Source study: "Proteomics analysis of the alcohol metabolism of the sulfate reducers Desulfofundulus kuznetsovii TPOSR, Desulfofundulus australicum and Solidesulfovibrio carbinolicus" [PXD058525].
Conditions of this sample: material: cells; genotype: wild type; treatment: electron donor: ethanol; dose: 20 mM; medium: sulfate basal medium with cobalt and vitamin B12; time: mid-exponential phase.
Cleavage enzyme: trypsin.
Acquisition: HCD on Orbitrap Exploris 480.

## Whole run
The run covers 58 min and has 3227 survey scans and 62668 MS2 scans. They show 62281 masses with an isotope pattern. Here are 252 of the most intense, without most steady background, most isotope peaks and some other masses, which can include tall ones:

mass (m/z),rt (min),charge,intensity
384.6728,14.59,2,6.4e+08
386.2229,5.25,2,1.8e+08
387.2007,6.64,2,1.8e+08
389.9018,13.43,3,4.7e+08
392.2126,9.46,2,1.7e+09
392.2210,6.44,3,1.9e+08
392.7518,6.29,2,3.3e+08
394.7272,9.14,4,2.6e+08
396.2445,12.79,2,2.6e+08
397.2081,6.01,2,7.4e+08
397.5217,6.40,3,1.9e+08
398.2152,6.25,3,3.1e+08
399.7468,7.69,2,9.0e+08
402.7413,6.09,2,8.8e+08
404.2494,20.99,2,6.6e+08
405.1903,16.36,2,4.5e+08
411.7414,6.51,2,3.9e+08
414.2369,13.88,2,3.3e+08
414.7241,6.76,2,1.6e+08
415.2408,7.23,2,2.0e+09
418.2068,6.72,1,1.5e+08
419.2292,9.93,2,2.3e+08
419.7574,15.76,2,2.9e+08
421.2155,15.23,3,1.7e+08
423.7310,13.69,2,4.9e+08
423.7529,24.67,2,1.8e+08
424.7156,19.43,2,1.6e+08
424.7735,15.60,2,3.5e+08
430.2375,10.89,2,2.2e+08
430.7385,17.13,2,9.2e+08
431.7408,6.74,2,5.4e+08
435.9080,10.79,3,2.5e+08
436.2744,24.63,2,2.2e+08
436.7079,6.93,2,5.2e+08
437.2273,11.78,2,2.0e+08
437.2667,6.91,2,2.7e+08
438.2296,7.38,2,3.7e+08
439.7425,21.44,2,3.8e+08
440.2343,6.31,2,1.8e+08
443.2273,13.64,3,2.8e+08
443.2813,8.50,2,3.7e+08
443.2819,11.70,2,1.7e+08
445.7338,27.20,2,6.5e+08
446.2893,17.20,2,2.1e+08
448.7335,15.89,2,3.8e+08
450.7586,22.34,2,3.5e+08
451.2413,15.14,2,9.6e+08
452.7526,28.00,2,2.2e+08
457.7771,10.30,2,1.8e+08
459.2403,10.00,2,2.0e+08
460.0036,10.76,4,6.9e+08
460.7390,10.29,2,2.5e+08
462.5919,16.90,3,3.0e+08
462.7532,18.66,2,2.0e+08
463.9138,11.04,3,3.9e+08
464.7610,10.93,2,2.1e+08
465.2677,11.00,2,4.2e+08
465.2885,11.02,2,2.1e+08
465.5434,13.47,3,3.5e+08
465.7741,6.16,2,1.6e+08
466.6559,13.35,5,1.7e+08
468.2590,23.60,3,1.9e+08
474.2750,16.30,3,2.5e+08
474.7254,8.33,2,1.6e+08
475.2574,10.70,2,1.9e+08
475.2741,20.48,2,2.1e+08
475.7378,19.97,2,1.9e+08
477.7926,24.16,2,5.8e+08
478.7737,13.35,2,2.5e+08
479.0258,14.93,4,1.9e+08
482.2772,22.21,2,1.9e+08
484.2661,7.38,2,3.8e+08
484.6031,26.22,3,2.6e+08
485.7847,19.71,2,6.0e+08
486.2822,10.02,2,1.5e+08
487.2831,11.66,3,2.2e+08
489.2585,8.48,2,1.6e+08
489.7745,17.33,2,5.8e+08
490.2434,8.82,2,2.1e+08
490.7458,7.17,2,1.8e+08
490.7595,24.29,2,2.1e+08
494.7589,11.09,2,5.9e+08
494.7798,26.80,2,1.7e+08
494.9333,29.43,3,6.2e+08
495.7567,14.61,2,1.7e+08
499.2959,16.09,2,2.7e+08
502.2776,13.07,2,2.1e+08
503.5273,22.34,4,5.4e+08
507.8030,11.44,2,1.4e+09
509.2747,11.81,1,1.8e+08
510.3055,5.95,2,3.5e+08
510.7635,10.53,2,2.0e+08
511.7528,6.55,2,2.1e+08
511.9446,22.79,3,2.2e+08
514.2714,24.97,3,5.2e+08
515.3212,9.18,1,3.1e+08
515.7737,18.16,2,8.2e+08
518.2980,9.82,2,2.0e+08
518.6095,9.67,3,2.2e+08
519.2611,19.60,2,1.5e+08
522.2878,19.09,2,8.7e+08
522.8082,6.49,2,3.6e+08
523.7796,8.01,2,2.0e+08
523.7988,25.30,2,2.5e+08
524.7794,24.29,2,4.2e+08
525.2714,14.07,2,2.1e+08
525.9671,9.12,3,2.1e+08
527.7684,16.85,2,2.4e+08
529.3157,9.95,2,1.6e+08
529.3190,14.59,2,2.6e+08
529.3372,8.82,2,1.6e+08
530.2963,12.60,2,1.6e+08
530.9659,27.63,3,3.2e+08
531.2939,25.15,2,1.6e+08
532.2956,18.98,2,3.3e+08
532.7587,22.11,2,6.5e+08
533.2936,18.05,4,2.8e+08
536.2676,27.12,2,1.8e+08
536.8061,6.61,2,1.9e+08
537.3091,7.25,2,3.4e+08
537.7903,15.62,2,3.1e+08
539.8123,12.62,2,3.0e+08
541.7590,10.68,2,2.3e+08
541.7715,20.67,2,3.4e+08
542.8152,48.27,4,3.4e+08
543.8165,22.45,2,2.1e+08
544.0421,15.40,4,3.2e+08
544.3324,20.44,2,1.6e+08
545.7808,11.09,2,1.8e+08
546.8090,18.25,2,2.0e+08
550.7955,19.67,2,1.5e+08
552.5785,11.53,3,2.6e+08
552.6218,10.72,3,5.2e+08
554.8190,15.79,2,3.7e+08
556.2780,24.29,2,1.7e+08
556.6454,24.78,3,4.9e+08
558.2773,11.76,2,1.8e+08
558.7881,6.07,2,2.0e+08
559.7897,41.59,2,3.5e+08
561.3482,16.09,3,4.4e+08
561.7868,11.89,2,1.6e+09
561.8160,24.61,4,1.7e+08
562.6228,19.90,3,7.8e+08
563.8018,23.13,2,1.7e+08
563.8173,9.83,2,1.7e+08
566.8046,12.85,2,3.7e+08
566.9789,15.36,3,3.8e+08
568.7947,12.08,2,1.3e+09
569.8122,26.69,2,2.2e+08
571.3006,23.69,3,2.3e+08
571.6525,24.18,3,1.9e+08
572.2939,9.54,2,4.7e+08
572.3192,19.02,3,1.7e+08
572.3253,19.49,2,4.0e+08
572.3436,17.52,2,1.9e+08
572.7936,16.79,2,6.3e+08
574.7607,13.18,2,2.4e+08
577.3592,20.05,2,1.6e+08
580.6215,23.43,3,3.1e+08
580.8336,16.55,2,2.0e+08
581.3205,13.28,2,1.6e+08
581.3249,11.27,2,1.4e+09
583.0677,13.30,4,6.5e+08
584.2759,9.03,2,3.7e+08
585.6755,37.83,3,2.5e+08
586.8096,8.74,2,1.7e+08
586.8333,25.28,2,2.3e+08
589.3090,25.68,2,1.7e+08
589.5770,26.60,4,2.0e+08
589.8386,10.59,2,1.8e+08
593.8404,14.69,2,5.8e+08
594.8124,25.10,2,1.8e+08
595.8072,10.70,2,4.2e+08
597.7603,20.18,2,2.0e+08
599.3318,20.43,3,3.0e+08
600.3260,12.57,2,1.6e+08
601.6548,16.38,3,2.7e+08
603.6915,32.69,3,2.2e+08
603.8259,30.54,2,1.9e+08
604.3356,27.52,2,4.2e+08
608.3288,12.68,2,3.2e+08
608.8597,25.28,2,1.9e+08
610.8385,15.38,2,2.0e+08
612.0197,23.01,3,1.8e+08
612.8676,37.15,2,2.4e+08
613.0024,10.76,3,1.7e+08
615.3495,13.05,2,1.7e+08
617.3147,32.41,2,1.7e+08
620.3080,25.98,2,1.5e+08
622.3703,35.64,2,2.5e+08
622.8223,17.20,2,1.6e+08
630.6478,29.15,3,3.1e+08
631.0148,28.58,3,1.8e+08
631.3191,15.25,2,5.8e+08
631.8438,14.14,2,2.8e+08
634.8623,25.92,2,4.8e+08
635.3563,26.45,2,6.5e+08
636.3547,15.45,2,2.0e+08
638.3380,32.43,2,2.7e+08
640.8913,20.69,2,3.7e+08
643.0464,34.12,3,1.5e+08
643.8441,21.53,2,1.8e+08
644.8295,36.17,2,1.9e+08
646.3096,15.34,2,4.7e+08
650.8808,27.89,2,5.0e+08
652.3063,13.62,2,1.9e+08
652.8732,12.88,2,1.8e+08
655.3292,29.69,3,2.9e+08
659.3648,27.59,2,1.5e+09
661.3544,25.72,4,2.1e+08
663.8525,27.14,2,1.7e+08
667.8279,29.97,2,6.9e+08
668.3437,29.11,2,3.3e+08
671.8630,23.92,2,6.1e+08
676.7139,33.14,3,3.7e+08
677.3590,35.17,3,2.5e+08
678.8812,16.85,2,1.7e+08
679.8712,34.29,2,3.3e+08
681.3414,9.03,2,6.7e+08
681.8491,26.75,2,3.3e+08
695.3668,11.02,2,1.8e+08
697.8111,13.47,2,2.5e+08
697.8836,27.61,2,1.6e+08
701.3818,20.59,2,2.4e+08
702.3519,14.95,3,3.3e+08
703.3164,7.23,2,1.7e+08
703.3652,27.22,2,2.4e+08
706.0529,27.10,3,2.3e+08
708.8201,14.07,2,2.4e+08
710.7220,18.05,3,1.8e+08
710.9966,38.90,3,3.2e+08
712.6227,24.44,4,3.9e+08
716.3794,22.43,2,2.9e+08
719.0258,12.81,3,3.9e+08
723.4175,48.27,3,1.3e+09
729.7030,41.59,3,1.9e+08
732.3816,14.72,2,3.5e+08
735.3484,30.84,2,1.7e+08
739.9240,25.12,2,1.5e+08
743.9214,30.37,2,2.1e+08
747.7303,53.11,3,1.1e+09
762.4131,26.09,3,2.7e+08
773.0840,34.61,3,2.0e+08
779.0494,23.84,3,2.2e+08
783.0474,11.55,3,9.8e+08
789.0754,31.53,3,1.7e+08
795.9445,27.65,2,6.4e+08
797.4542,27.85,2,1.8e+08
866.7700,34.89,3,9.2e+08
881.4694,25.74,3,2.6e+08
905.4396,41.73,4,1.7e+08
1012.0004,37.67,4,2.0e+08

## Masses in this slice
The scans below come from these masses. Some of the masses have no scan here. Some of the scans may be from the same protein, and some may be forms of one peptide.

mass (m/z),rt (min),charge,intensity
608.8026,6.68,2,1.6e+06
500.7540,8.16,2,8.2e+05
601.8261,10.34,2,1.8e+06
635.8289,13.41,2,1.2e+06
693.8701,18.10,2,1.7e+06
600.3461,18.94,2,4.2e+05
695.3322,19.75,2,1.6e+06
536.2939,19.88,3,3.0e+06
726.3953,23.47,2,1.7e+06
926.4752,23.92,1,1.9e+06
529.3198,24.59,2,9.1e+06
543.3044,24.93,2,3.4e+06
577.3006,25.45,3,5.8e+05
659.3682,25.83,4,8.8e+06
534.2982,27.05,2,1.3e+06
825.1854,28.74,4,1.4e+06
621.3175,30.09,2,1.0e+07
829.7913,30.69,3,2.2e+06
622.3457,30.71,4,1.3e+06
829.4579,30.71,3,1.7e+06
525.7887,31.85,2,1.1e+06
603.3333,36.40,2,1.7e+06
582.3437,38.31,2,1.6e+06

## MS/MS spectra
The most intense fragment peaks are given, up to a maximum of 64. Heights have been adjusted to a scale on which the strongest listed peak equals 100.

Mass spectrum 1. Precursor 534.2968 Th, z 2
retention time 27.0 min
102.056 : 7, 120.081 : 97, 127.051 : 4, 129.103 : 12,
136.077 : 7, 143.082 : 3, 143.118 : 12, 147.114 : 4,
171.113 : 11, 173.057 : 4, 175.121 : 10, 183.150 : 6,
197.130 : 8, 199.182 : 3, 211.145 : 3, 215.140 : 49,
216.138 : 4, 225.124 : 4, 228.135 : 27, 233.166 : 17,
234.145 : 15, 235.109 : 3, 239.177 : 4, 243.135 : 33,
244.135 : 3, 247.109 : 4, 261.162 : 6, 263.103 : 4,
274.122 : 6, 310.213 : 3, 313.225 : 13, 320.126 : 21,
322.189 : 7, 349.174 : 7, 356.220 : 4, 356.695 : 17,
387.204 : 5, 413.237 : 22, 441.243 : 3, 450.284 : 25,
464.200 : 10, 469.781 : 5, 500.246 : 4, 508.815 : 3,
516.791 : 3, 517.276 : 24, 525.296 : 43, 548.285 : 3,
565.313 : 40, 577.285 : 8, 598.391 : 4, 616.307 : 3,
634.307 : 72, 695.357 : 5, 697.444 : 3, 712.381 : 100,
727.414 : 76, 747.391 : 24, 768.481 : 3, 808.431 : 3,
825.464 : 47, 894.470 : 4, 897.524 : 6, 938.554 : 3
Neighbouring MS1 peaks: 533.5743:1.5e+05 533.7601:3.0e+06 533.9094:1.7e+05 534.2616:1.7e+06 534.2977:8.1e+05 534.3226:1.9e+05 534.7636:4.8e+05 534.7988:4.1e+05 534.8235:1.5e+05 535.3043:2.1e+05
Best candidate: ELIFDKFR
Chance of being right: 90%
From: histidine kinase (C3Y92_14170, A0A4P6HMN0, Solidesulfovibrio carbinolicus)
Peak labels:
m/z 102.06: a1
m/z 120.08: F immonium
m/z 175.12: y1
m/z 215.14: a2
m/z 225.12: b2-H2O
m/z 233.17: int IF-CO
m/z 235.11: int FD-CO
m/z 243.14: b2
m/z 261.16: int IF
m/z 263.10: int FD
m/z 322.19: y2
m/z 356.22: b3
m/z 356.70: y5^2
m/z 413.24: y6^2
m/z 450.28: y3
m/z 469.78: y7^2
m/z 525.30: precursor-H2O^2
m/z 548.29: y4-NH3
m/z 565.31: y4
m/z 695.36: y5-NH3
m/z 712.38: y5
m/z 825.46: y6
m/z 938.55: y7
Looks chimeric with: GDFLGLDDSK, 2+, precursor 533.76. Ions: y1 147.11, b2 173.06, y2 234.15, b3 320.13, y3 349.17, y4 464.20, y5 577.29, y6 634.31, y7 747.39

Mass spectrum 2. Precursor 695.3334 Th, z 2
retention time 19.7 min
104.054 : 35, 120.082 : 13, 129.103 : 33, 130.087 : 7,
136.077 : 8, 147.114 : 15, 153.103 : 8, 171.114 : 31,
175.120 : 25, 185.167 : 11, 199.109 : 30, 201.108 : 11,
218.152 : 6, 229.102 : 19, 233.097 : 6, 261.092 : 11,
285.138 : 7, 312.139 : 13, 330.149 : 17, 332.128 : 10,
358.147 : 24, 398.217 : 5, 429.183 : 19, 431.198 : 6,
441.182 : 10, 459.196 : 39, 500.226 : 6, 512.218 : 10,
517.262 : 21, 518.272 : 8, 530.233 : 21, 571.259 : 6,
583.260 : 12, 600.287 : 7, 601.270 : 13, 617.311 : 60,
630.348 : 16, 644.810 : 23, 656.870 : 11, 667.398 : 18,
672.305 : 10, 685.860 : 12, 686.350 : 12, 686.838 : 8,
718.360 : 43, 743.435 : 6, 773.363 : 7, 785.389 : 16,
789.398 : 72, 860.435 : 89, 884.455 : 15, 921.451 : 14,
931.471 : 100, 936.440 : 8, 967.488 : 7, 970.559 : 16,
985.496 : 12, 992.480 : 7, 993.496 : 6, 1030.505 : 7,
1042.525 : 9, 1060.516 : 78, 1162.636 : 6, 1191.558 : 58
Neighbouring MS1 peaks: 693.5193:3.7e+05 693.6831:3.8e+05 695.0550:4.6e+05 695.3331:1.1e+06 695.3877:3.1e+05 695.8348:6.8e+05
Best candidate: TPMEAAATPVMDR
Chance of being right: 99%
From: Cofactor-independent phosphoglycerate mutase (C3Y92_13270, A0A4P6HND2, Solidesulfovibrio carbinolicus)
Peak labels:
m/z 104.05: M immonium
m/z 171.11: a2
m/z 175.12: y1
m/z 199.11: b2
m/z 201.11: int PM-CO
m/z 229.10: int PM
m/z 233.10: int ME-CO
m/z 261.09: int ME
m/z 312.14: b3-H2O
m/z 330.15: b3
m/z 332.13: int MEA
m/z 358.15: int PME
m/z 429.18: int PMEA
m/z 431.20: a4
m/z 441.18: b4-H2O
m/z 459.20: b4
m/z 512.22: b5-H2O
m/z 530.23: b5
m/z 571.26: int PMEAAA
m/z 583.26: b6-H2O
m/z 600.29: y5-NH3
m/z 601.27: b6
m/z 617.31: y5
m/z 644.81: y12^2
m/z 672.31: b7
m/z 718.36: y6
m/z 773.36: b8
m/z 789.40: y7
m/z 860.44: y8
m/z 931.47: y9
m/z 1060.52: y10
m/z 1191.56: y11
Looks chimeric with: RLEQEEVTKGGIIIPDSAK, 3+, precursor 695.06. Ions: y1 147.11, y2 218.15, y5 517.26, y6 630.35, y7 743.44, b6 785.39, b7 884.46, y10 970.56, b8 985.50

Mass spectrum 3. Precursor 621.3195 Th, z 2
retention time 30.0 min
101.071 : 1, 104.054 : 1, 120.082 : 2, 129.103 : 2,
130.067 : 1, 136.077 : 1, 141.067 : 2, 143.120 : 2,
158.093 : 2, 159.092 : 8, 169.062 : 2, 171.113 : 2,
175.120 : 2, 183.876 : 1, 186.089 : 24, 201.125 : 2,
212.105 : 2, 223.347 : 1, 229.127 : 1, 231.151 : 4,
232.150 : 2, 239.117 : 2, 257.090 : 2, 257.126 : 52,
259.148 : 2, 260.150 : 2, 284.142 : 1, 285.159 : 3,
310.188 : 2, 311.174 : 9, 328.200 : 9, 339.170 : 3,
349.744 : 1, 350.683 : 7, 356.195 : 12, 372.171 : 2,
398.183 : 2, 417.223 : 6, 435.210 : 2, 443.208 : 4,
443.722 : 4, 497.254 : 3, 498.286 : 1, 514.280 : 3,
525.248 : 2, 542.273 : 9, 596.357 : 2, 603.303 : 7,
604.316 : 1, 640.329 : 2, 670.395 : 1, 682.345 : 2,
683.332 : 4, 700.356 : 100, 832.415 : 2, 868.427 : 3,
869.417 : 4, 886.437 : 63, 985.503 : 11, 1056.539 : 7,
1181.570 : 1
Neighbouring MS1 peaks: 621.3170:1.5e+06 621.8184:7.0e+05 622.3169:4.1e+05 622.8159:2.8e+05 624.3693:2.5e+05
Best candidate: ANAVWPWGQGR
Chance of being right: 99%
From: Cofactor-independent phosphoglycerate mutase (C3Y92_13270, A0A4P6HND2, Solidesulfovibrio carbinolicus)
Peak labels:
m/z 101.07: Q immonium
m/z 143.12: int AV-CO
m/z 158.09: a2
m/z 159.09: W immonium
m/z 169.06: b2-NH3
m/z 171.11: int AV
m/z 175.12: y1
m/z 186.09: b2
m/z 239.12: b3-H2O
m/z 257.13: b3
m/z 284.14: int WP
m/z 285.16: int NAV
m/z 328.20: a4
m/z 339.17: b4-NH3
m/z 350.68: y6^2
m/z 356.20: b4
m/z 372.17: int WGQ
m/z 417.22: y4
m/z 435.21: y7-NH3^2
m/z 443.72: y7^2
m/z 514.28: a5
m/z 525.25: b5-NH3
m/z 542.27: b5
m/z 603.30: y5
m/z 683.33: y6-NH3
m/z 700.36: y6
m/z 869.42: y7-NH3
m/z 886.44: y7
m/z 985.50: y8
m/z 1056.54: y9

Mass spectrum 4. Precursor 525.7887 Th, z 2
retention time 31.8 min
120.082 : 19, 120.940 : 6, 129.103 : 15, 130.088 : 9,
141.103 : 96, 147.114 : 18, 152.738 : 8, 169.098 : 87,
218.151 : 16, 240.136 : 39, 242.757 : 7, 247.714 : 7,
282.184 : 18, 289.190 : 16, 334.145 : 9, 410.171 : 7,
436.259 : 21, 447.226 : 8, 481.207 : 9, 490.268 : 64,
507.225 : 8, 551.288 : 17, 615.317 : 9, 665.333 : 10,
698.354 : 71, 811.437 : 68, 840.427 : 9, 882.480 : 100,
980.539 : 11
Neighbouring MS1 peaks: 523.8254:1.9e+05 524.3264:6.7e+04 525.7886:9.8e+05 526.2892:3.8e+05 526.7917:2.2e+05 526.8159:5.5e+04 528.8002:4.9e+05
Best candidate: APALFDFAAK
Chance of being right: 99%
From: Cofactor-independent phosphoglycerate mutase (C3Y92_13270, A0A4P6HND2, Solidesulfovibrio carbinolicus)
Peak labels:
m/z 120.08: F immonium
m/z 129.10: y1-H2O
m/z 130.09: y1-NH3
m/z 141.10: a2
m/z 147.11: y1
m/z 169.10: b2
m/z 218.15: y2
m/z 240.14: b3
m/z 282.18: int PAL
m/z 289.19: y3
m/z 410.17: int FDF
m/z 436.26: y4
m/z 447.23: int ALFD
m/z 490.27: y9^2
m/z 551.29: y5
m/z 615.32: b6
m/z 698.35: y6
m/z 811.44: y7
m/z 882.48: y8

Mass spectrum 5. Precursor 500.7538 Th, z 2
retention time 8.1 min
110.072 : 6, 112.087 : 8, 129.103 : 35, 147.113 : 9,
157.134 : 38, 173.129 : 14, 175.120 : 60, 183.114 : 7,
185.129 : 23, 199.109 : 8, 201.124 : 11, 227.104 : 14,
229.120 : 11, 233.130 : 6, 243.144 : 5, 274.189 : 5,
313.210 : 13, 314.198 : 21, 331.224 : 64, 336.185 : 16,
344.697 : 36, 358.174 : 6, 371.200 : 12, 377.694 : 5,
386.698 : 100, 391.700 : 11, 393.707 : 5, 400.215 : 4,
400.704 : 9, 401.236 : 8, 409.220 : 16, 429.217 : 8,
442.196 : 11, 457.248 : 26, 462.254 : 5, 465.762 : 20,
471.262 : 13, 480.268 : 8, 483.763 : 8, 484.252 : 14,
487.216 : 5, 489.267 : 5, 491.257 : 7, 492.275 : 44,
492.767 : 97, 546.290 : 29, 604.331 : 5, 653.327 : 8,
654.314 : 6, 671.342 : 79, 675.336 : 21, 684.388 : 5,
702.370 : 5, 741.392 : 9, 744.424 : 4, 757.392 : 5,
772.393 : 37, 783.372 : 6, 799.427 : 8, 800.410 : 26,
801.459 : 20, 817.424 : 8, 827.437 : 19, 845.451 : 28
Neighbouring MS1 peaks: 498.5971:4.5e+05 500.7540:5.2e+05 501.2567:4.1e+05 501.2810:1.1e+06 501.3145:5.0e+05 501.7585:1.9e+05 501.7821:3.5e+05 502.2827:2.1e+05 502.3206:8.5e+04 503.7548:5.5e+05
Best candidate: LDPEGSAPSK
Chance of being right: 85%
From: histidine kinase (C3Y92_14170, A0A4P6HMN0, Solidesulfovibrio carbinolicus)
Peak labels:
m/z 129.10: y1-H2O
m/z 147.11: y1
m/z 201.12: a2
m/z 229.12: b2
m/z 377.69: y8-H2O^2
m/z 386.70: y8^2
m/z 442.20: int PEGSA
m/z 471.26: y5-H2O
m/z 489.27: y5
m/z 546.29: y6
m/z 675.34: y7
m/z 772.39: y8

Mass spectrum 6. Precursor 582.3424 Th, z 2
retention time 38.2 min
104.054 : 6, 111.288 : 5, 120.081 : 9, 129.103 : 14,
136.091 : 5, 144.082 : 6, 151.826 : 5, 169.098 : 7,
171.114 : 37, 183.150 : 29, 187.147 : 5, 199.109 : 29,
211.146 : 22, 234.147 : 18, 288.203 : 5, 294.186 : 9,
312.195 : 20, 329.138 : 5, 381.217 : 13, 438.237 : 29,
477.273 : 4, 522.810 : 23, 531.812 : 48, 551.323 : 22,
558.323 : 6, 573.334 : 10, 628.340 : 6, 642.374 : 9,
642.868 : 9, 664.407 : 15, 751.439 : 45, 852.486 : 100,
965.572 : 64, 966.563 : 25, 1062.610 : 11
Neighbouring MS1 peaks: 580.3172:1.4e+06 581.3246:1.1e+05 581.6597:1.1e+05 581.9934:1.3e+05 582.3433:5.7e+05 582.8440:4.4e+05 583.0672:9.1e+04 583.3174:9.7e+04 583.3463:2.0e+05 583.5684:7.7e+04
Best candidate: TPLTSLLGFSK
Chance of being right: 99%
From: histidine kinase (C3Y92_14170, A0A4P6HMN0, Solidesulfovibrio carbinolicus)
Peak labels:
m/z 120.08: F immonium
m/z 129.10: y1-H2O
m/z 171.11: a2
m/z 183.15: int PL-CO
m/z 199.11: b2
m/z 211.15: int PL
m/z 234.15: y2
m/z 294.19: b3-H2O
m/z 312.20: b3
m/z 381.22: y3
m/z 438.24: y4
m/z 522.81: y10-H2O^2
m/z 531.81: y10^2
m/z 551.32: y5
m/z 573.33: precursor-H2O^2
m/z 664.41: y6
m/z 751.44: y7
m/z 852.49: y8
m/z 965.57: y9

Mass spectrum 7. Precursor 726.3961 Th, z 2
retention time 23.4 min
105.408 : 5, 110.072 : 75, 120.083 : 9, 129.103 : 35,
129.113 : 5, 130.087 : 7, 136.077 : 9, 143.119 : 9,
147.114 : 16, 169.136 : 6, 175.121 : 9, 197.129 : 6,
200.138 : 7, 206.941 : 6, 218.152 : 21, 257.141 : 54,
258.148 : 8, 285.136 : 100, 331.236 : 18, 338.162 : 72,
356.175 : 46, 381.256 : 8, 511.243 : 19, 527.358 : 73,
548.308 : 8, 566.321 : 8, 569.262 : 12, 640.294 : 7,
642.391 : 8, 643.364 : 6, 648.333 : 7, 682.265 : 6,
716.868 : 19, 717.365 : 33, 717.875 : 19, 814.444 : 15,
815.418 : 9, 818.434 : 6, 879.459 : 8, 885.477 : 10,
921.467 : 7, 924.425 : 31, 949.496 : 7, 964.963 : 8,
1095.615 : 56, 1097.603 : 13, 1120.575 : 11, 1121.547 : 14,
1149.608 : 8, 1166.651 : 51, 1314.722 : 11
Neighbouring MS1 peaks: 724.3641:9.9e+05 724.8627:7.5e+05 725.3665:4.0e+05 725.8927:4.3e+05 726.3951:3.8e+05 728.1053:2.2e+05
Best candidate: HFAPLAGDDPVLAK via the M+1 peak
Chance of being right: 99%
From: histidine kinase (C3Y92_14170, A0A4P6HMN0, Solidesulfovibrio carbinolicus)
Peak labels:
m/z 110.07: H immonium
m/z 120.08: F immonium
m/z 129.10: y1-H2O
m/z 130.09: y1-NH3
m/z 147.11: y1
m/z 169.14: int PV-CO
m/z 197.13: int PV
m/z 218.15: y2
m/z 257.14: a2
m/z 285.14: b2
m/z 331.24: y3
m/z 338.16: b3-H2O
m/z 356.18: b3
m/z 511.24: b10^2
m/z 527.36: y5
m/z 548.31: y11^2
m/z 566.32: b5
m/z 569.26: int PLAGDD
m/z 642.39: y6
m/z 814.44: y8
m/z 885.48: y9
m/z 924.43: b9
m/z 1095.62: y11
m/z 1166.65: y12

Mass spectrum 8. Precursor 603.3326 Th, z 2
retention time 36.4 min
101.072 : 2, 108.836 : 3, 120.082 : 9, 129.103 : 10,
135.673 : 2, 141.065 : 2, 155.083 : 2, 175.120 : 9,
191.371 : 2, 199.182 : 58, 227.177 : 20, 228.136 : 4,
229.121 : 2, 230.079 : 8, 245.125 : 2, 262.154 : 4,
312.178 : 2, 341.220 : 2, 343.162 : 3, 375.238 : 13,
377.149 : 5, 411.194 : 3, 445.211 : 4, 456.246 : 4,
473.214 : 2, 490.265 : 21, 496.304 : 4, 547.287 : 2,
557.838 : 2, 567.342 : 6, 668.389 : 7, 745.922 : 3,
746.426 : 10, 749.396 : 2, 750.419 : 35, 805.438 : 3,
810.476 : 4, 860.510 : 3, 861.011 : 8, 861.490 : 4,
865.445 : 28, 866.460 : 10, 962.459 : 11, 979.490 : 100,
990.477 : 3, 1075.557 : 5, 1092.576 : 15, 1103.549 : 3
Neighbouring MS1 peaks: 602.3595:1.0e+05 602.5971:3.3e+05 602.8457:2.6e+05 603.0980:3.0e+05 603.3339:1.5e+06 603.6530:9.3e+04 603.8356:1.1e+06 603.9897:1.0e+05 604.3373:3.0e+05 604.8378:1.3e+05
Best candidate: LLNDFLDLSR
Chance of being right: 99%
From: histidine kinase (C3Y92_14170, A0A4P6HMN0, Solidesulfovibrio carbinolicus)
Peak labels:
m/z 120.08: F immonium
m/z 175.12: y1
m/z 199.18: a2
m/z 227.18: b2
m/z 228.14: int LN
m/z 229.12: int LD
m/z 230.08: int ND
m/z 245.13: y2-NH3
m/z 262.15: y2
m/z 341.22: b3
m/z 343.16: int LND
m/z 375.24: y3
m/z 377.15: int NDF
m/z 456.25: b4
m/z 490.27: y4
m/z 750.42: y6
m/z 865.45: y7
m/z 962.46: y8-NH3
m/z 979.49: y8
m/z 1075.56: y9-NH3
m/z 1092.58: y9

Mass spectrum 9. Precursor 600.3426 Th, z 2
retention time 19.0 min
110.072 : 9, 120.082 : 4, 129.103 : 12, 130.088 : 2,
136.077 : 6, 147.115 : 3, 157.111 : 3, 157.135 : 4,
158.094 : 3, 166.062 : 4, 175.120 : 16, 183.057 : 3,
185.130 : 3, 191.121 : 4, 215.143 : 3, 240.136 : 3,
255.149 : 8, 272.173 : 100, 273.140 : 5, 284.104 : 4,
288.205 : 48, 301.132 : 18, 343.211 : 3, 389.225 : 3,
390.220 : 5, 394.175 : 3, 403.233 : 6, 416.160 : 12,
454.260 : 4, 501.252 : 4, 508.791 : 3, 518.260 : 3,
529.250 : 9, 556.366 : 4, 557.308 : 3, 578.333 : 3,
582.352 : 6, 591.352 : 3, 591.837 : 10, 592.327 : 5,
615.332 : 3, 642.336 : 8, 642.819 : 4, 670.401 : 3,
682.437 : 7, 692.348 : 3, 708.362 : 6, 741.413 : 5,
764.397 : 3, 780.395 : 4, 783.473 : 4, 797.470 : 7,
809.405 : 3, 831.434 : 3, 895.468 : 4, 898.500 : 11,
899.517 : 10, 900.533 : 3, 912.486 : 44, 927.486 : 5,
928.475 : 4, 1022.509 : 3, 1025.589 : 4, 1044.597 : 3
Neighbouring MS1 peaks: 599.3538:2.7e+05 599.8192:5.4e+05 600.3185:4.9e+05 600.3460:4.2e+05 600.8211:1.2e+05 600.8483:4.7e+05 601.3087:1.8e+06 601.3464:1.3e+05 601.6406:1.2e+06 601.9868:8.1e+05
Best candidate: RLVVVDDDLR
Chance of being right: 75%
From: histidine kinase (C3Y92_14170, A0A4P6HMN0, Solidesulfovibrio carbinolicus), if the peptide is right
Peak labels:
m/z 157.11: y1-H2O
m/z 158.09: y1-NH3
m/z 175.12: y1
m/z 288.21: y2
m/z 403.23: y3
m/z 518.26: y4
m/z 591.84: precursor-NH3^2
m/z 682.44: b6
m/z 831.43: y7
m/z 895.47: b8-NH3
m/z 912.49: b8

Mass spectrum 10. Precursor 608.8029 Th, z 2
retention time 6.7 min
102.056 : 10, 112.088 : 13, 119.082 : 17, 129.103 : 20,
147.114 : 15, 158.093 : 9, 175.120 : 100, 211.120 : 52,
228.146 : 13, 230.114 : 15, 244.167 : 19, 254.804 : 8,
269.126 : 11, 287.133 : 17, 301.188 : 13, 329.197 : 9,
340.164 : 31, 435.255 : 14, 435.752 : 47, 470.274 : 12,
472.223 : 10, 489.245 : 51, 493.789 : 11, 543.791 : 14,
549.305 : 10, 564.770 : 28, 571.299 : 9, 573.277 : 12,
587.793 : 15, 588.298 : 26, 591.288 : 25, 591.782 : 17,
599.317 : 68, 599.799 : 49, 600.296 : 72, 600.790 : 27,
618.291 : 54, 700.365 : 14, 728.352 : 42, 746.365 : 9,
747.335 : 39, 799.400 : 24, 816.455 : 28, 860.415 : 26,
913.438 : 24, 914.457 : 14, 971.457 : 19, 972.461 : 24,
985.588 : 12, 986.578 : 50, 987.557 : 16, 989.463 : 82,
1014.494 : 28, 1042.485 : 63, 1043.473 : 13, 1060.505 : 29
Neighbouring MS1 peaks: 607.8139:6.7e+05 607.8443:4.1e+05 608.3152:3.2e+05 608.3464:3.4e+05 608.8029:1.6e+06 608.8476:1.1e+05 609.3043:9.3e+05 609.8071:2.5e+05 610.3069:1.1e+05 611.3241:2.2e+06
Best candidate: ARELEEANER
Chance of being right: 99%
From: histidine kinase (C3Y92_14170, A0A4P6HMN0, Solidesulfovibrio carbinolicus)
Peak labels:
m/z 102.06: E immonium
m/z 112.09: R-NH3 immonium
m/z 158.09: y1-NH3
m/z 175.12: y1
m/z 211.12: b2-NH3
m/z 228.15: b2
m/z 287.13: y2-NH3
m/z 329.20: a3
m/z 340.16: b3-NH3
m/z 470.27: b4
m/z 472.22: y4-NH3
m/z 489.25: y4
m/z 564.77: y9-NH3^2
m/z 573.28: y9^2
m/z 599.32: b5
m/z 599.80: precursor-H2O^2
m/z 600.30: precursor-NH3^2
m/z 618.29: y5
m/z 700.37: a6
m/z 728.35: b6
m/z 747.34: y6
m/z 799.40: b7
m/z 860.42: y7
m/z 913.44: b8
m/z 971.46: y8-H2O
m/z 989.46: y8
m/z 1014.49: a9
m/z 1042.49: b9

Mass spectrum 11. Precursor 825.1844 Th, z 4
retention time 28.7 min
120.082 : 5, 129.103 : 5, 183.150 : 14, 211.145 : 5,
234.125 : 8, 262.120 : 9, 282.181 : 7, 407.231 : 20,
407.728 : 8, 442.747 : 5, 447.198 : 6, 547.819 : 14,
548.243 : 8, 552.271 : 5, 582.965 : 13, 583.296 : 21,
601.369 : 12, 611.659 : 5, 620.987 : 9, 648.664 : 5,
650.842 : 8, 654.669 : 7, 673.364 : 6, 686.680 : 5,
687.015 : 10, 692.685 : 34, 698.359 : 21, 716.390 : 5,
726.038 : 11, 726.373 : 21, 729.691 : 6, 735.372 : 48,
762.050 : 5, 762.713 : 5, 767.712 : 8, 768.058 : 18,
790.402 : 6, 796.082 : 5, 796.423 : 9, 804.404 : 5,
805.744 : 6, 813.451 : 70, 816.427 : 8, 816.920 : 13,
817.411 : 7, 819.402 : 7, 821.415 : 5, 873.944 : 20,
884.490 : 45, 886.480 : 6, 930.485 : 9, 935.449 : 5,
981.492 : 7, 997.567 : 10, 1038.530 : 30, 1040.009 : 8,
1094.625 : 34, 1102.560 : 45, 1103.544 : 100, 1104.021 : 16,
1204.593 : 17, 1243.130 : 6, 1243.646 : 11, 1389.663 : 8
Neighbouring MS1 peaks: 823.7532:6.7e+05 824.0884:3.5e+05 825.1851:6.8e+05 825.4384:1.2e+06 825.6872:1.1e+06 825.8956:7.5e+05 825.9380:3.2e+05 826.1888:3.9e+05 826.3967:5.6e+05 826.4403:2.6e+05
Best candidate: GAAGREEAGVFVRPPHDITDQPIAPDLAELR
Chance of being right: 90%
From: Cofactor-independent phosphoglycerate mutase (C3Y92_13270, A0A4P6HND2, Solidesulfovibrio carbinolicus)
Peak labels:
m/z 120.08: F immonium
m/z 183.15: int PI-CO
m/z 211.15: int PI
m/z 282.18: int PIA
m/z 407.23: y7^2
m/z 442.75: y8^2
m/z 447.20: int PPHD
m/z 547.82: y10^2
m/z 582.97: b17^3
m/z 583.30: b17^3 iso1
m/z 601.37: y5
m/z 650.84: b13^2
m/z 692.69: b20^3
m/z 716.39: y6
m/z 735.37: b21^3
m/z 767.71: b22^3
m/z 796.42: y7-NH3
m/z 813.45: y7
m/z 816.43: b16^2
m/z 873.94: b17^2
m/z 884.49: y8
m/z 930.49: b18^2
m/z 997.57: y9
m/z 1038.53: b20^2
m/z 1094.63: y10
m/z 1102.56: b21^2
m/z 1243.13: b24^2

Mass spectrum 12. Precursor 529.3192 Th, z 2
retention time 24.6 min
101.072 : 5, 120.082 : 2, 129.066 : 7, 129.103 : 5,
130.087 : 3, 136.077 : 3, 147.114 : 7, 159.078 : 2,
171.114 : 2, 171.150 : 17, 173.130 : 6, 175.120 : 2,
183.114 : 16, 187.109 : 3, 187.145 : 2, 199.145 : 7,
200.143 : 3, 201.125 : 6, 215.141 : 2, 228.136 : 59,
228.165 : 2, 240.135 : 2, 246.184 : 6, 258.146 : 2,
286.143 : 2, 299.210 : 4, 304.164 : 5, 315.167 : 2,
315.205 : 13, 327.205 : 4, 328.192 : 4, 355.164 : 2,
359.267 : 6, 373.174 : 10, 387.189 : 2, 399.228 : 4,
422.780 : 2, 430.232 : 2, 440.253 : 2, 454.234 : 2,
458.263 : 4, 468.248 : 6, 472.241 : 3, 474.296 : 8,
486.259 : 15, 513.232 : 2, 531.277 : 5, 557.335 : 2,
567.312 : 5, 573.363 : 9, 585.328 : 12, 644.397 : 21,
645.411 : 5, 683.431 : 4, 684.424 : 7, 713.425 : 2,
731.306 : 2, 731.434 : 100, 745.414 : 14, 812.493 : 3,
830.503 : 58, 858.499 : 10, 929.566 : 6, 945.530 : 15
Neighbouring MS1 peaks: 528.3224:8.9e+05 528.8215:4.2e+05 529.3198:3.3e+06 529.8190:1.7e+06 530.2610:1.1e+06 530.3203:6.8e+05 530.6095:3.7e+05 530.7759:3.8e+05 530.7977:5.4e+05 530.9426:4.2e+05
Best candidate: GAVVSAVDLVK
Chance of being right: 99%
From: Cofactor-independent phosphoglycerate mutase (C3Y92_13270, A0A4P6HND2, Solidesulfovibrio carbinolicus)
Peak labels:
m/z 101.07: a2
m/z 129.07: b2
m/z 129.10: y1-H2O
m/z 130.09: y1-NH3
m/z 147.11: y1
m/z 159.08: int SA
m/z 171.11: int AV
m/z 171.15: int VV-CO
m/z 187.11: int VS
m/z 199.15: int VV
m/z 200.14: a3
m/z 228.14: b3
m/z 240.14: int VSA-H2O
m/z 246.18: y2
m/z 258.15: int VSA
m/z 286.14: int AVD
m/z 299.21: a4
m/z 327.21: b4
m/z 359.27: y3
m/z 373.17: int SAVD
m/z 399.23: int AVDL
m/z 474.30: y4
m/z 573.36: y5
m/z 644.40: y6
m/z 713.43: y7-H2O
m/z 731.43: y7
m/z 812.49: y8-H2O
m/z 830.50: y8
m/z 929.57: y9
Looks chimeric with: ISLTLTDPAK, 2+, precursor 529.81. Ions: b2 201.13, y3 315.21, y4 430.23, y5 531.28, y7 745.41, y8 858.50, y9 945.53

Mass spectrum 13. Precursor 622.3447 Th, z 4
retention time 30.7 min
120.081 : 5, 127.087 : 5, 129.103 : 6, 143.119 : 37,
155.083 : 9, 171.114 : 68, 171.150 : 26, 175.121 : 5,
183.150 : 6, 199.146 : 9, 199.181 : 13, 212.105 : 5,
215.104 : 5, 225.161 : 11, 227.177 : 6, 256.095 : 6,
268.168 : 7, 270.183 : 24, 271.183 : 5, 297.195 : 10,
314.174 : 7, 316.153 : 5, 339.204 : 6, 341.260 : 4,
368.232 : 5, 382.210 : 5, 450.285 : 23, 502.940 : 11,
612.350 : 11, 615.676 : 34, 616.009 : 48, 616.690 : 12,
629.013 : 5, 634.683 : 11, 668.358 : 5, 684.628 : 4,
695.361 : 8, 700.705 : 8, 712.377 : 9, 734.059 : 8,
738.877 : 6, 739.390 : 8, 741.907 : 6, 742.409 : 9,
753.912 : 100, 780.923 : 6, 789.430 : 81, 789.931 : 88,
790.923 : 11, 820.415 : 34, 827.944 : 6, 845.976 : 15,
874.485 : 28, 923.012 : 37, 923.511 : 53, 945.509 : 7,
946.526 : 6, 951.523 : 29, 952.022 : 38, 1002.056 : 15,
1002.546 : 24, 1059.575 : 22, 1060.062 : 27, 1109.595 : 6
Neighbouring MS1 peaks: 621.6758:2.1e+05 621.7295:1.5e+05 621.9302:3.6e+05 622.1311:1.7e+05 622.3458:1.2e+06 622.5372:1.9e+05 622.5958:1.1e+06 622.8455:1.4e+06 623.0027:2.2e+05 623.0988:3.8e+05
Against scan 1, the neutral mass is about 1418.77 Da heavier. Shared peaks include scan 1's y1, y3 and y5.
Best candidate: VAVVDTGPGIAPADRELIFDKFR
Chance of being right: 99%
From: histidine kinase (C3Y92_14170, A0A4P6HMN0, Solidesulfovibrio carbinolicus)
Peak labels:
m/z 120.08: F immonium
m/z 127.09: int GP-CO
m/z 143.12: a2
m/z 155.08: int GP
m/z 171.11: b2
m/z 171.15: int VV-CO
m/z 175.12: y1
m/z 199.15: int VV
m/z 199.18: int LI-CO
m/z 212.11: int GPG
m/z 215.10: int VD
m/z 227.18: int LI
m/z 268.17: int PGI
m/z 270.18: b3
m/z 314.17: int VVD
m/z 316.15: int VDT
m/z 339.20: int PGIA
m/z 450.29: y3
m/z 502.94: y12^3
m/z 612.35: y9^2
m/z 615.68: y16^3
m/z 616.01: y16^3 iso1
m/z 634.68: y17^3
m/z 668.36: y18^3
m/z 695.36: y5-NH3
m/z 712.38: y5
m/z 753.91: y12^2
m/z 780.92: y13-NH3^2
m/z 789.43: y13^2
m/z 789.93: y13^2 iso1
m/z 845.98: y14^2
m/z 874.49: y15^2
m/z 923.01: y16^2
m/z 923.51: y16^2 iso1
m/z 951.52: y17^2
m/z 952.02: y17^2 iso1
m/z 1002.06: y18^2
m/z 1059.58: b12-H2O

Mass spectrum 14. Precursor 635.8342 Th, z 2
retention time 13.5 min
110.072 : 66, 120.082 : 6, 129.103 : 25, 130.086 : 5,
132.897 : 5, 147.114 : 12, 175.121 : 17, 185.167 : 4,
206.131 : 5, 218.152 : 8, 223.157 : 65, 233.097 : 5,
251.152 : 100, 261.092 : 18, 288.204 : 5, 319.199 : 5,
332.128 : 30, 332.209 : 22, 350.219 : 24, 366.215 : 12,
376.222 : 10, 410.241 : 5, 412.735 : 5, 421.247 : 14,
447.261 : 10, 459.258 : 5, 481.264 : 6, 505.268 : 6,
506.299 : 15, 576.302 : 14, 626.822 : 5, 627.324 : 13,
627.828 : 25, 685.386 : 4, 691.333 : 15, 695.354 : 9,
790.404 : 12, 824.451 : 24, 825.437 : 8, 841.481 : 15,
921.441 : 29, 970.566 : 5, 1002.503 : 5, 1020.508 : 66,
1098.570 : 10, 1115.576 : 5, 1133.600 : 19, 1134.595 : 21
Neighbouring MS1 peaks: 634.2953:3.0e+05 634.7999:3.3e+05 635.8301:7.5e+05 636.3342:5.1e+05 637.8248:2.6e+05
Best candidate: HLVMVDEAGTAK
Chance of being right: 99%
From: histidine kinase (C3Y92_14170, A0A4P6HMN0, Solidesulfovibrio carbinolicus)
Peak labels:
m/z 110.07: H immonium
m/z 129.10: y1-H2O
m/z 130.09: y1-NH3
m/z 147.11: y1
m/z 218.15: y2
m/z 223.16: a2
m/z 251.15: b2
m/z 319.20: y3
m/z 332.21: b3-H2O
m/z 350.22: b3
m/z 376.22: y4
m/z 447.26: y5
m/z 481.26: b4
m/z 576.30: y6
m/z 626.82: precursor-H2O^2
m/z 627.32: precursor-NH3^2
m/z 691.33: y7
m/z 695.35: b6
m/z 790.40: y8
m/z 921.44: y9
m/z 1002.50: y10-H2O
m/z 1020.51: y10
m/z 1115.58: y11-H2O
m/z 1133.60: y11
m/z 1134.60: y11 iso1

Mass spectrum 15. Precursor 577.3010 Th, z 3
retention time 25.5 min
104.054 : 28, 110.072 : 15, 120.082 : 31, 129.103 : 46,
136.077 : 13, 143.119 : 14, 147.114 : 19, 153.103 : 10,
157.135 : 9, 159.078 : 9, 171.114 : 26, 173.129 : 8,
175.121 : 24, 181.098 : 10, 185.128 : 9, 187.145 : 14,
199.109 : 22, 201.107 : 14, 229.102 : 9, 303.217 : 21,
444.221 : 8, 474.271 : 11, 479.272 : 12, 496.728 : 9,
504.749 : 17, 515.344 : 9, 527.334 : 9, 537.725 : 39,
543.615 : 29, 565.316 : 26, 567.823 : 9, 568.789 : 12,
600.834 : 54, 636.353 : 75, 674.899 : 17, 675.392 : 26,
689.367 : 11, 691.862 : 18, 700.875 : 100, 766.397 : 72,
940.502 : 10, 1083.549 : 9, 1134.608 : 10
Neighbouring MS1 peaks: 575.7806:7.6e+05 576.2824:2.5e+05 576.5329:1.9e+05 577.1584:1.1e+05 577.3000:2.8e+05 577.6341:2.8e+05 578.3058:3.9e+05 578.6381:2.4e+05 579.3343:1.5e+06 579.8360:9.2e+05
Best candidate: TPMEAAATPVMDRLAR
Chance of being right: 99%
From: Cofactor-independent phosphoglycerate mutase (C3Y92_13270, A0A4P6HND2, Solidesulfovibrio carbinolicus)
Peak labels:
m/z 104.05: M immonium
m/z 157.14: int LA-CO
m/z 171.11: a2
m/z 175.12: y1
m/z 181.10: b2-H2O
m/z 185.13: int LA
m/z 199.11: b2
m/z 201.11: int PM-CO
m/z 229.10: int PM
m/z 479.27: y8^2
m/z 515.34: y4
m/z 543.62: y15^3
m/z 565.32: y10^2
m/z 600.83: y11^2
m/z 636.35: y12^2
m/z 700.88: y13^2
m/z 766.40: y14^2
m/z 940.50: y8-NH3

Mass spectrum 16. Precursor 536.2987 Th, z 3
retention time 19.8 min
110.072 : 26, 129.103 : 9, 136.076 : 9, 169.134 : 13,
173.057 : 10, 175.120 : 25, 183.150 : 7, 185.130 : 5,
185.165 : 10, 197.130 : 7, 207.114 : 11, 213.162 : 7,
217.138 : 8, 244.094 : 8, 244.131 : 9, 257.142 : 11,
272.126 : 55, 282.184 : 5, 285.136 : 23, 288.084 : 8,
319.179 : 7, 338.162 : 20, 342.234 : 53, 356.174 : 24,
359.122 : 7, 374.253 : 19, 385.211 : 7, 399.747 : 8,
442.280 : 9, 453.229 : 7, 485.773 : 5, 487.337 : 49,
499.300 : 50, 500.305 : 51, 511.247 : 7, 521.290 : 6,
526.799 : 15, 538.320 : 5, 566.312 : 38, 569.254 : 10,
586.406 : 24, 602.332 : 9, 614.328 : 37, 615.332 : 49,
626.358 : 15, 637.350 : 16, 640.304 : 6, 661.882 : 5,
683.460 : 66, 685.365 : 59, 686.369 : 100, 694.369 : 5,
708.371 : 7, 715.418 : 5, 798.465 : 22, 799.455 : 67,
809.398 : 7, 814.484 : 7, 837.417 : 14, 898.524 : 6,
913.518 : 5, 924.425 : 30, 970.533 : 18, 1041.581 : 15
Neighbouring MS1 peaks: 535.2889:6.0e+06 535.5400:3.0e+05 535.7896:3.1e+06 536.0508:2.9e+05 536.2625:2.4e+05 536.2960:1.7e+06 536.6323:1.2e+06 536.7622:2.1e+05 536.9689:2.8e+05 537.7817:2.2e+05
Best candidate: HFAPLAGDDPVLAKR
Chance of being right: 99%
From: histidine kinase (C3Y92_14170, A0A4P6HMN0, Solidesulfovibrio carbinolicus)
Peak labels:
m/z 110.07: H immonium
m/z 169.13: int PV-CO
m/z 175.12: y1
m/z 185.13: int LA
m/z 185.17: int VL-CO
m/z 197.13: int PV
m/z 213.16: int VL
m/z 244.09: int AGD
m/z 257.14: a2
m/z 282.18: int APL
m/z 285.14: b2
m/z 288.08: int GDD
m/z 319.18: b6^2
m/z 338.16: b3-H2O
m/z 342.23: y6^2
m/z 356.17: b3
m/z 359.12: int AGDD
m/z 374.25: y3
m/z 399.75: y7^2
m/z 453.23: b4
m/z 485.77: y9^2
m/z 487.34: y4
m/z 511.25: b10^2
m/z 521.29: y10^2
m/z 538.32: a5
m/z 566.31: b5
m/z 586.41: y5
m/z 626.36: y12^2
m/z 637.35: b6
m/z 661.88: y13^2
m/z 683.46: y6
m/z 694.37: b7
m/z 708.37: b14-NH3^2
m/z 809.40: b8
m/z 913.52: y8
m/z 924.43: b9
m/z 970.53: y9
m/z 1041.58: y10
Looks chimeric with: GDVLADGPGIR, 2+, precursor 535.29. Ions: b2 173.06, b3 272.13, b4 385.21, y4 442.28, y5 499.30, y6 614.33, y7 685.37

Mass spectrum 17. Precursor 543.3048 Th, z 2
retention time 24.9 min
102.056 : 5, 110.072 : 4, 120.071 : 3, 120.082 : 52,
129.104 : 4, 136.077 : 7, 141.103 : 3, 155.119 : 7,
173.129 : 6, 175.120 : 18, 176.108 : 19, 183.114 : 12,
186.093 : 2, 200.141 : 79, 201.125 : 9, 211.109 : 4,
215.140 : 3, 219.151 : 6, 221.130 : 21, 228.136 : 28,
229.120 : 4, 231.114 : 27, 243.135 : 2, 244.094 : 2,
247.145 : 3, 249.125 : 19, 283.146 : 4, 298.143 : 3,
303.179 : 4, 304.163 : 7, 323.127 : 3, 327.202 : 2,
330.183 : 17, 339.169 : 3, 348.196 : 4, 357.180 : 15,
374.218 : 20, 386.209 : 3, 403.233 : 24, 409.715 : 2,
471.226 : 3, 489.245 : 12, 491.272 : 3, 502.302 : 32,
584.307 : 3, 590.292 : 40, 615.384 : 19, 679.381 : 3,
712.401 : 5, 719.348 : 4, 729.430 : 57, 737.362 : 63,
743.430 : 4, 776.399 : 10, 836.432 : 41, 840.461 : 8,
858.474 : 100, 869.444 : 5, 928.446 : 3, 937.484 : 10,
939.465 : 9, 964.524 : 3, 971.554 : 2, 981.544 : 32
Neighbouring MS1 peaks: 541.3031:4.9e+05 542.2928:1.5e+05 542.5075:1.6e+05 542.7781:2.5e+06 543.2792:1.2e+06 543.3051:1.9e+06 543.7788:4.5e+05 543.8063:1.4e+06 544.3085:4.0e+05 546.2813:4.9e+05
Best candidate: NLENLVVER
Chance of being right: 99%
From: histidine kinase (C3Y92_14170, A0A4P6HMN0, Solidesulfovibrio carbinolicus)
Peak labels:
m/z 102.06: E immonium
m/z 175.12: y1
m/z 200.14: a2
m/z 201.13: int VE-CO
m/z 211.11: b2-NH3
m/z 215.14: int LE-CO
m/z 228.14: b2
m/z 229.12: int VE
m/z 243.14: int LE
m/z 244.09: int EN
m/z 304.16: y2
m/z 327.20: int NLV
m/z 339.17: b3-H2O
m/z 357.18: b3
m/z 386.21: y3-NH3
m/z 403.23: y3
m/z 471.23: b4
m/z 502.30: y4
m/z 584.31: b5
m/z 615.38: y5
m/z 712.40: y6-NH3
m/z 729.43: y6
m/z 840.46: y7-H2O
m/z 858.47: y7
m/z 971.55: y8

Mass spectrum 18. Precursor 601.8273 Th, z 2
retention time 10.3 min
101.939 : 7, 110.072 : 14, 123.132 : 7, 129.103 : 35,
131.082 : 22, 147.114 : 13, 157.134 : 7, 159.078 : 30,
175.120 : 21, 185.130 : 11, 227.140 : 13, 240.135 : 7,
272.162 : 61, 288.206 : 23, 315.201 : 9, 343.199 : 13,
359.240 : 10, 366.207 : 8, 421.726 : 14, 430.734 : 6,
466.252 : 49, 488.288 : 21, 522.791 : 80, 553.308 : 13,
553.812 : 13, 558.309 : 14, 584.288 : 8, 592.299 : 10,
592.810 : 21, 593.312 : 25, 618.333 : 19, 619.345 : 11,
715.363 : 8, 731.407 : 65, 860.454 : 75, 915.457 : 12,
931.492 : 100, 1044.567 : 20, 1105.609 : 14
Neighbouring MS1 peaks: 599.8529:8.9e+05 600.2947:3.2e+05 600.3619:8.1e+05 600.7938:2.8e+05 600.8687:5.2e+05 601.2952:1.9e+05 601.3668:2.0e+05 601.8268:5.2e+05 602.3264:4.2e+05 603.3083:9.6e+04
Best candidate: SALAEKDEALR
Chance of being right: 99%
From: histidine kinase (C3Y92_14170, A0A4P6HMN0, Solidesulfovibrio carbinolicus)
Peak labels:
m/z 131.08: a2
m/z 157.13: int AL-CO
m/z 159.08: b2
m/z 175.12: y1
m/z 185.13: int AL
m/z 272.16: b3
m/z 288.21: y2
m/z 343.20: b4
m/z 359.24: y3
m/z 366.21: y6^2
m/z 421.73: y7-H2O^2
m/z 430.73: y7^2
m/z 466.25: y8^2
m/z 488.29: y4
m/z 522.79: y9^2
m/z 558.31: y10^2
m/z 592.81: precursor-H2O^2
m/z 593.31: precursor-NH3^2
m/z 715.36: b7
m/z 731.41: y6
m/z 860.45: y7
m/z 915.46: b9
m/z 931.49: y8
m/z 1044.57: y9

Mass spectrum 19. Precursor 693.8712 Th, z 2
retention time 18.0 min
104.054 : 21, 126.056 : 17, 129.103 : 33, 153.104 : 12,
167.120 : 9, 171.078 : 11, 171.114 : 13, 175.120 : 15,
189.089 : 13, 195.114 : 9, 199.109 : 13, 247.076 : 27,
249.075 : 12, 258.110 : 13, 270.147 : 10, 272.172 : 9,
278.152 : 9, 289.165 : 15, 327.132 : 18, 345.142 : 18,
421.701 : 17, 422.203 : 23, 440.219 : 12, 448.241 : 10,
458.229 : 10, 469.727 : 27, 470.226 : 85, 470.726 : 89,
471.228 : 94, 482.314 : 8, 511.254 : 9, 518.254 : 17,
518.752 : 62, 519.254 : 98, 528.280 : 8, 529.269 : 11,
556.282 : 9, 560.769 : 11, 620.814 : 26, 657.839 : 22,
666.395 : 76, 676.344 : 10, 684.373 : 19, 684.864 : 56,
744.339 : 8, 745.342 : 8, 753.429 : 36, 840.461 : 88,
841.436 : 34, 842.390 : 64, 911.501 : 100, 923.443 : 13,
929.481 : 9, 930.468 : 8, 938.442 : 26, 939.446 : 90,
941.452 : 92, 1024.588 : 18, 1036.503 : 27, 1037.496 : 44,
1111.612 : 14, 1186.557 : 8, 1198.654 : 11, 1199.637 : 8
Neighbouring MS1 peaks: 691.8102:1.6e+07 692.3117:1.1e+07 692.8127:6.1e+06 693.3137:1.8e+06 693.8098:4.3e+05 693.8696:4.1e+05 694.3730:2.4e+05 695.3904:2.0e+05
Best candidate: STSSLASSPSPLPR
Chance of being right: 99%
From: Cofactor-independent phosphoglycerate mutase (C3Y92_13270, A0A4P6HND2, Solidesulfovibrio carbinolicus)
Peak labels:
m/z 171.08: b2-H2O
m/z 175.12: y1
m/z 189.09: b2
m/z 258.11: b3-H2O
m/z 272.17: y2
m/z 345.14: b4-H2O
m/z 458.23: b5-H2O
m/z 482.31: y4
m/z 529.27: b6-H2O
m/z 666.40: y6
m/z 684.86: precursor-H2O^2
m/z 753.43: y7
m/z 840.46: y8
m/z 911.50: y9
m/z 1024.59: y10
m/z 1111.61: y11
m/z 1198.65: y12

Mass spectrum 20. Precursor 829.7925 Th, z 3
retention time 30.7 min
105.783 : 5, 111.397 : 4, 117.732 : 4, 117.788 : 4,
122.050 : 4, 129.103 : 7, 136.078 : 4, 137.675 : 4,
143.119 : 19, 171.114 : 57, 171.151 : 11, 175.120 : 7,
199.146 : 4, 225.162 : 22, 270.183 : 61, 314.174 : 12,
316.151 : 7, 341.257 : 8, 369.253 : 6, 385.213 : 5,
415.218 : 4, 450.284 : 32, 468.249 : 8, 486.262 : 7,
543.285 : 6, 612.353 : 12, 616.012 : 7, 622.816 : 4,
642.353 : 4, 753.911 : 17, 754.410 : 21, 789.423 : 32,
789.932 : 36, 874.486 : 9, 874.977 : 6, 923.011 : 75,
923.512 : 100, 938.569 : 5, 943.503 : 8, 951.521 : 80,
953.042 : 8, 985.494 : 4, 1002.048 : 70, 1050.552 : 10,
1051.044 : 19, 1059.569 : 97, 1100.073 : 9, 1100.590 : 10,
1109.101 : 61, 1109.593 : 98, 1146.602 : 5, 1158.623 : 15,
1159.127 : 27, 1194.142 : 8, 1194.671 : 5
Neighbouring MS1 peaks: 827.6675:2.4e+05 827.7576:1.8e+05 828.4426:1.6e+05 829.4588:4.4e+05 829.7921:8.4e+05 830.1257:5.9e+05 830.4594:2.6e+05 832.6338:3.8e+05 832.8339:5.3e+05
Best candidate: VAVVDTGPGIAPADRELIFDKFR via the M+1 peak
Chance of being right: 99%
From: histidine kinase (C3Y92_14170, A0A4P6HMN0, Solidesulfovibrio carbinolicus)
Peak labels:
m/z 143.12: a2
m/z 171.11: b2
m/z 171.15: int VV-CO
m/z 175.12: y1
m/z 199.15: int VV
m/z 270.18: b3
m/z 314.17: int VVD
m/z 316.15: int VDT
m/z 341.26: a4
m/z 369.25: b4
m/z 385.21: int AVVD
m/z 415.22: int VVDT
m/z 450.28: y3
m/z 612.35: y9^2
m/z 642.35: b7
m/z 753.91: y12^2
m/z 754.41: y12^2 iso1
m/z 789.42: y13^2
m/z 874.49: y15^2
m/z 923.01: y16^2
m/z 923.51: y16^2 iso1
m/z 951.52: y17^2
m/z 1002.05: y18^2
m/z 1051.04: y19-NH3^2
m/z 1059.57: y19^2
m/z 1100.07: y20-H2O^2
m/z 1100.59: y20-NH3^2
m/z 1109.10: y20^2
m/z 1109.59: y20^2 iso1
m/z 1158.62: y21^2
m/z 1159.13: y21^2 iso1
m/z 1194.14: y22^2

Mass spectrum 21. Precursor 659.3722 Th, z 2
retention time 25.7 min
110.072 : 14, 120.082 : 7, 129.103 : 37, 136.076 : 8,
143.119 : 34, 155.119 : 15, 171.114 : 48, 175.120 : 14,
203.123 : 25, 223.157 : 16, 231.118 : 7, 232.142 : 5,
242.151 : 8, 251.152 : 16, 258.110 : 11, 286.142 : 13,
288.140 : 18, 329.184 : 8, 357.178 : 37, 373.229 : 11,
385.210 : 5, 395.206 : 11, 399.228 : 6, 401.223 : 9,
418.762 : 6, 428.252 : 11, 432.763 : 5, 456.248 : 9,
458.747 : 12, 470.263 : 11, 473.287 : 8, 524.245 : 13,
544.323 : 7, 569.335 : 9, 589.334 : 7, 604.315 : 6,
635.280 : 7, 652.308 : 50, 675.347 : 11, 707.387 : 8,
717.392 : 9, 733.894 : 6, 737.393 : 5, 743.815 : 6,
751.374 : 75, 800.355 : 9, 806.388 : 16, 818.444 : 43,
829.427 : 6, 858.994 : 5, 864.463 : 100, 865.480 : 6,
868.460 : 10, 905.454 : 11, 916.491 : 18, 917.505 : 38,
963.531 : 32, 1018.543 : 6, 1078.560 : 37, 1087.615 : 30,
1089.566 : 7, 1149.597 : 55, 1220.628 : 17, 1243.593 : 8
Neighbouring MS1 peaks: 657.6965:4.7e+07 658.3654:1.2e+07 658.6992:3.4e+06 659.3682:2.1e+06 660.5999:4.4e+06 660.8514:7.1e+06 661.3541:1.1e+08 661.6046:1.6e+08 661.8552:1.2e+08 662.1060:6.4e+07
Best candidate: VMGLVTQSDIVR
Chance of being right: 90%
From: histidine kinase (C3Y92_14170, A0A4P6HMN0, Solidesulfovibrio carbinolicus)
Peak labels:
m/z 175.12: y1
m/z 203.12: a2
m/z 231.12: b2
m/z 288.14: b3
m/z 373.23: a4
m/z 401.22: b4
m/z 589.33: y5
m/z 717.39: y6
m/z 818.44: y7
m/z 917.51: y8
m/z 1087.62: y10

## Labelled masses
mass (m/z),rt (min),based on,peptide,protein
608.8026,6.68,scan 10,ARELEEANER,histidine kinase (A0A4P6HMN0)
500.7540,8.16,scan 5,LDPEGSAPSK,histidine kinase (A0A4P6HMN0)
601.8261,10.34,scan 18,SALAEKDEALR,histidine kinase (A0A4P6HMN0)
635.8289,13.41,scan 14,HLVMVDEAGTAK,histidine kinase (A0A4P6HMN0)
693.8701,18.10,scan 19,STSSLASSPSPLPR,Cofactor-independent phosphoglycerate mutase (A0A4P6HND2)
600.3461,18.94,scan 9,RLVVVDDDLR (uncertain),"histidine kinase (A0A4P6HMN0), if the peptide is right"
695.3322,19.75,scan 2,TPMEAAATPVMDR,Cofactor-independent phosphoglycerate mutase (A0A4P6HND2)
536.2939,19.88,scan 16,HFAPLAGDDPVLAKR,histidine kinase (A0A4P6HMN0)
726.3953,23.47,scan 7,HFAPLAGDDPVLAK via the M+1 peak,histidine kinase (A0A4P6HMN0)
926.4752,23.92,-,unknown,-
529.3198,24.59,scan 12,GAVVSAVDLVK,Cofactor-independent phosphoglycerate mutase (A0A4P6HND2)
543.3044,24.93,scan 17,NLENLVVER,histidine kinase (A0A4P6HMN0)
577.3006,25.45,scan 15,TPMEAAATPVMDRLAR,Cofactor-independent phosphoglycerate mutase (A0A4P6HND2)
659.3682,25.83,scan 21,VMGLVTQSDIVR,histidine kinase (A0A4P6HMN0)
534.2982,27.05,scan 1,ELIFDKFR,histidine kinase (A0A4P6HMN0)
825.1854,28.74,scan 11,GAAGREEAGVFVRPPHDITDQPIAPDLAELR,Cofactor-independent phosphoglycerate mutase (A0A4P6HND2)
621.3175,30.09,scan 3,ANAVWPWGQGR,Cofactor-independent phosphoglycerate mutase (A0A4P6HND2)
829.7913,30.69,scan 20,VAVVDTGPGIAPADRELIFDKFR via the M+1 peak,histidine kinase (A0A4P6HMN0)
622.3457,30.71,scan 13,VAVVDTGPGIAPADRELIFDKFR,histidine kinase (A0A4P6HMN0)
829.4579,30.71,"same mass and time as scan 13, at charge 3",VAVVDTGPGIAPADRELIFDKFR,histidine kinase (A0A4P6HMN0)
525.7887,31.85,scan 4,APALFDFAAK,Cofactor-independent phosphoglycerate mutase (A0A4P6HND2)
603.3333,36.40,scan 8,LLNDFLDLSR,histidine kinase (A0A4P6HMN0)
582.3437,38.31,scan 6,TPLTSLLGFSK,histidine kinase (A0A4P6HMN0)

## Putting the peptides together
- Scans 1, 5, 6, 7, 8, 10, 13, 14, 16, 17, 18, 20 and 21: 12 peptides of histidine kinase (C3Y92_14170, A0A4P6HMN0, Solidesulfovibrio carbinolicus). These scans cover residues 102-113, 241-252, 264-274, 412-420, 428-437, 458-468, 477-491, 512-521, 611-633 and 637-646 of its 820 residues. Scan 9 may belong here too.
- Scans 2, 3, 4, 11, 12, 15 and 19: 7 peptides of Cofactor-independent phosphoglycerate mutase (C3Y92_13270, A0A4P6HND2, Solidesulfovibrio carbinolicus). These scans cover residues 2-15, 37-52, 169-199, 201-210, 224-234 and 249-259 of its 409 residues.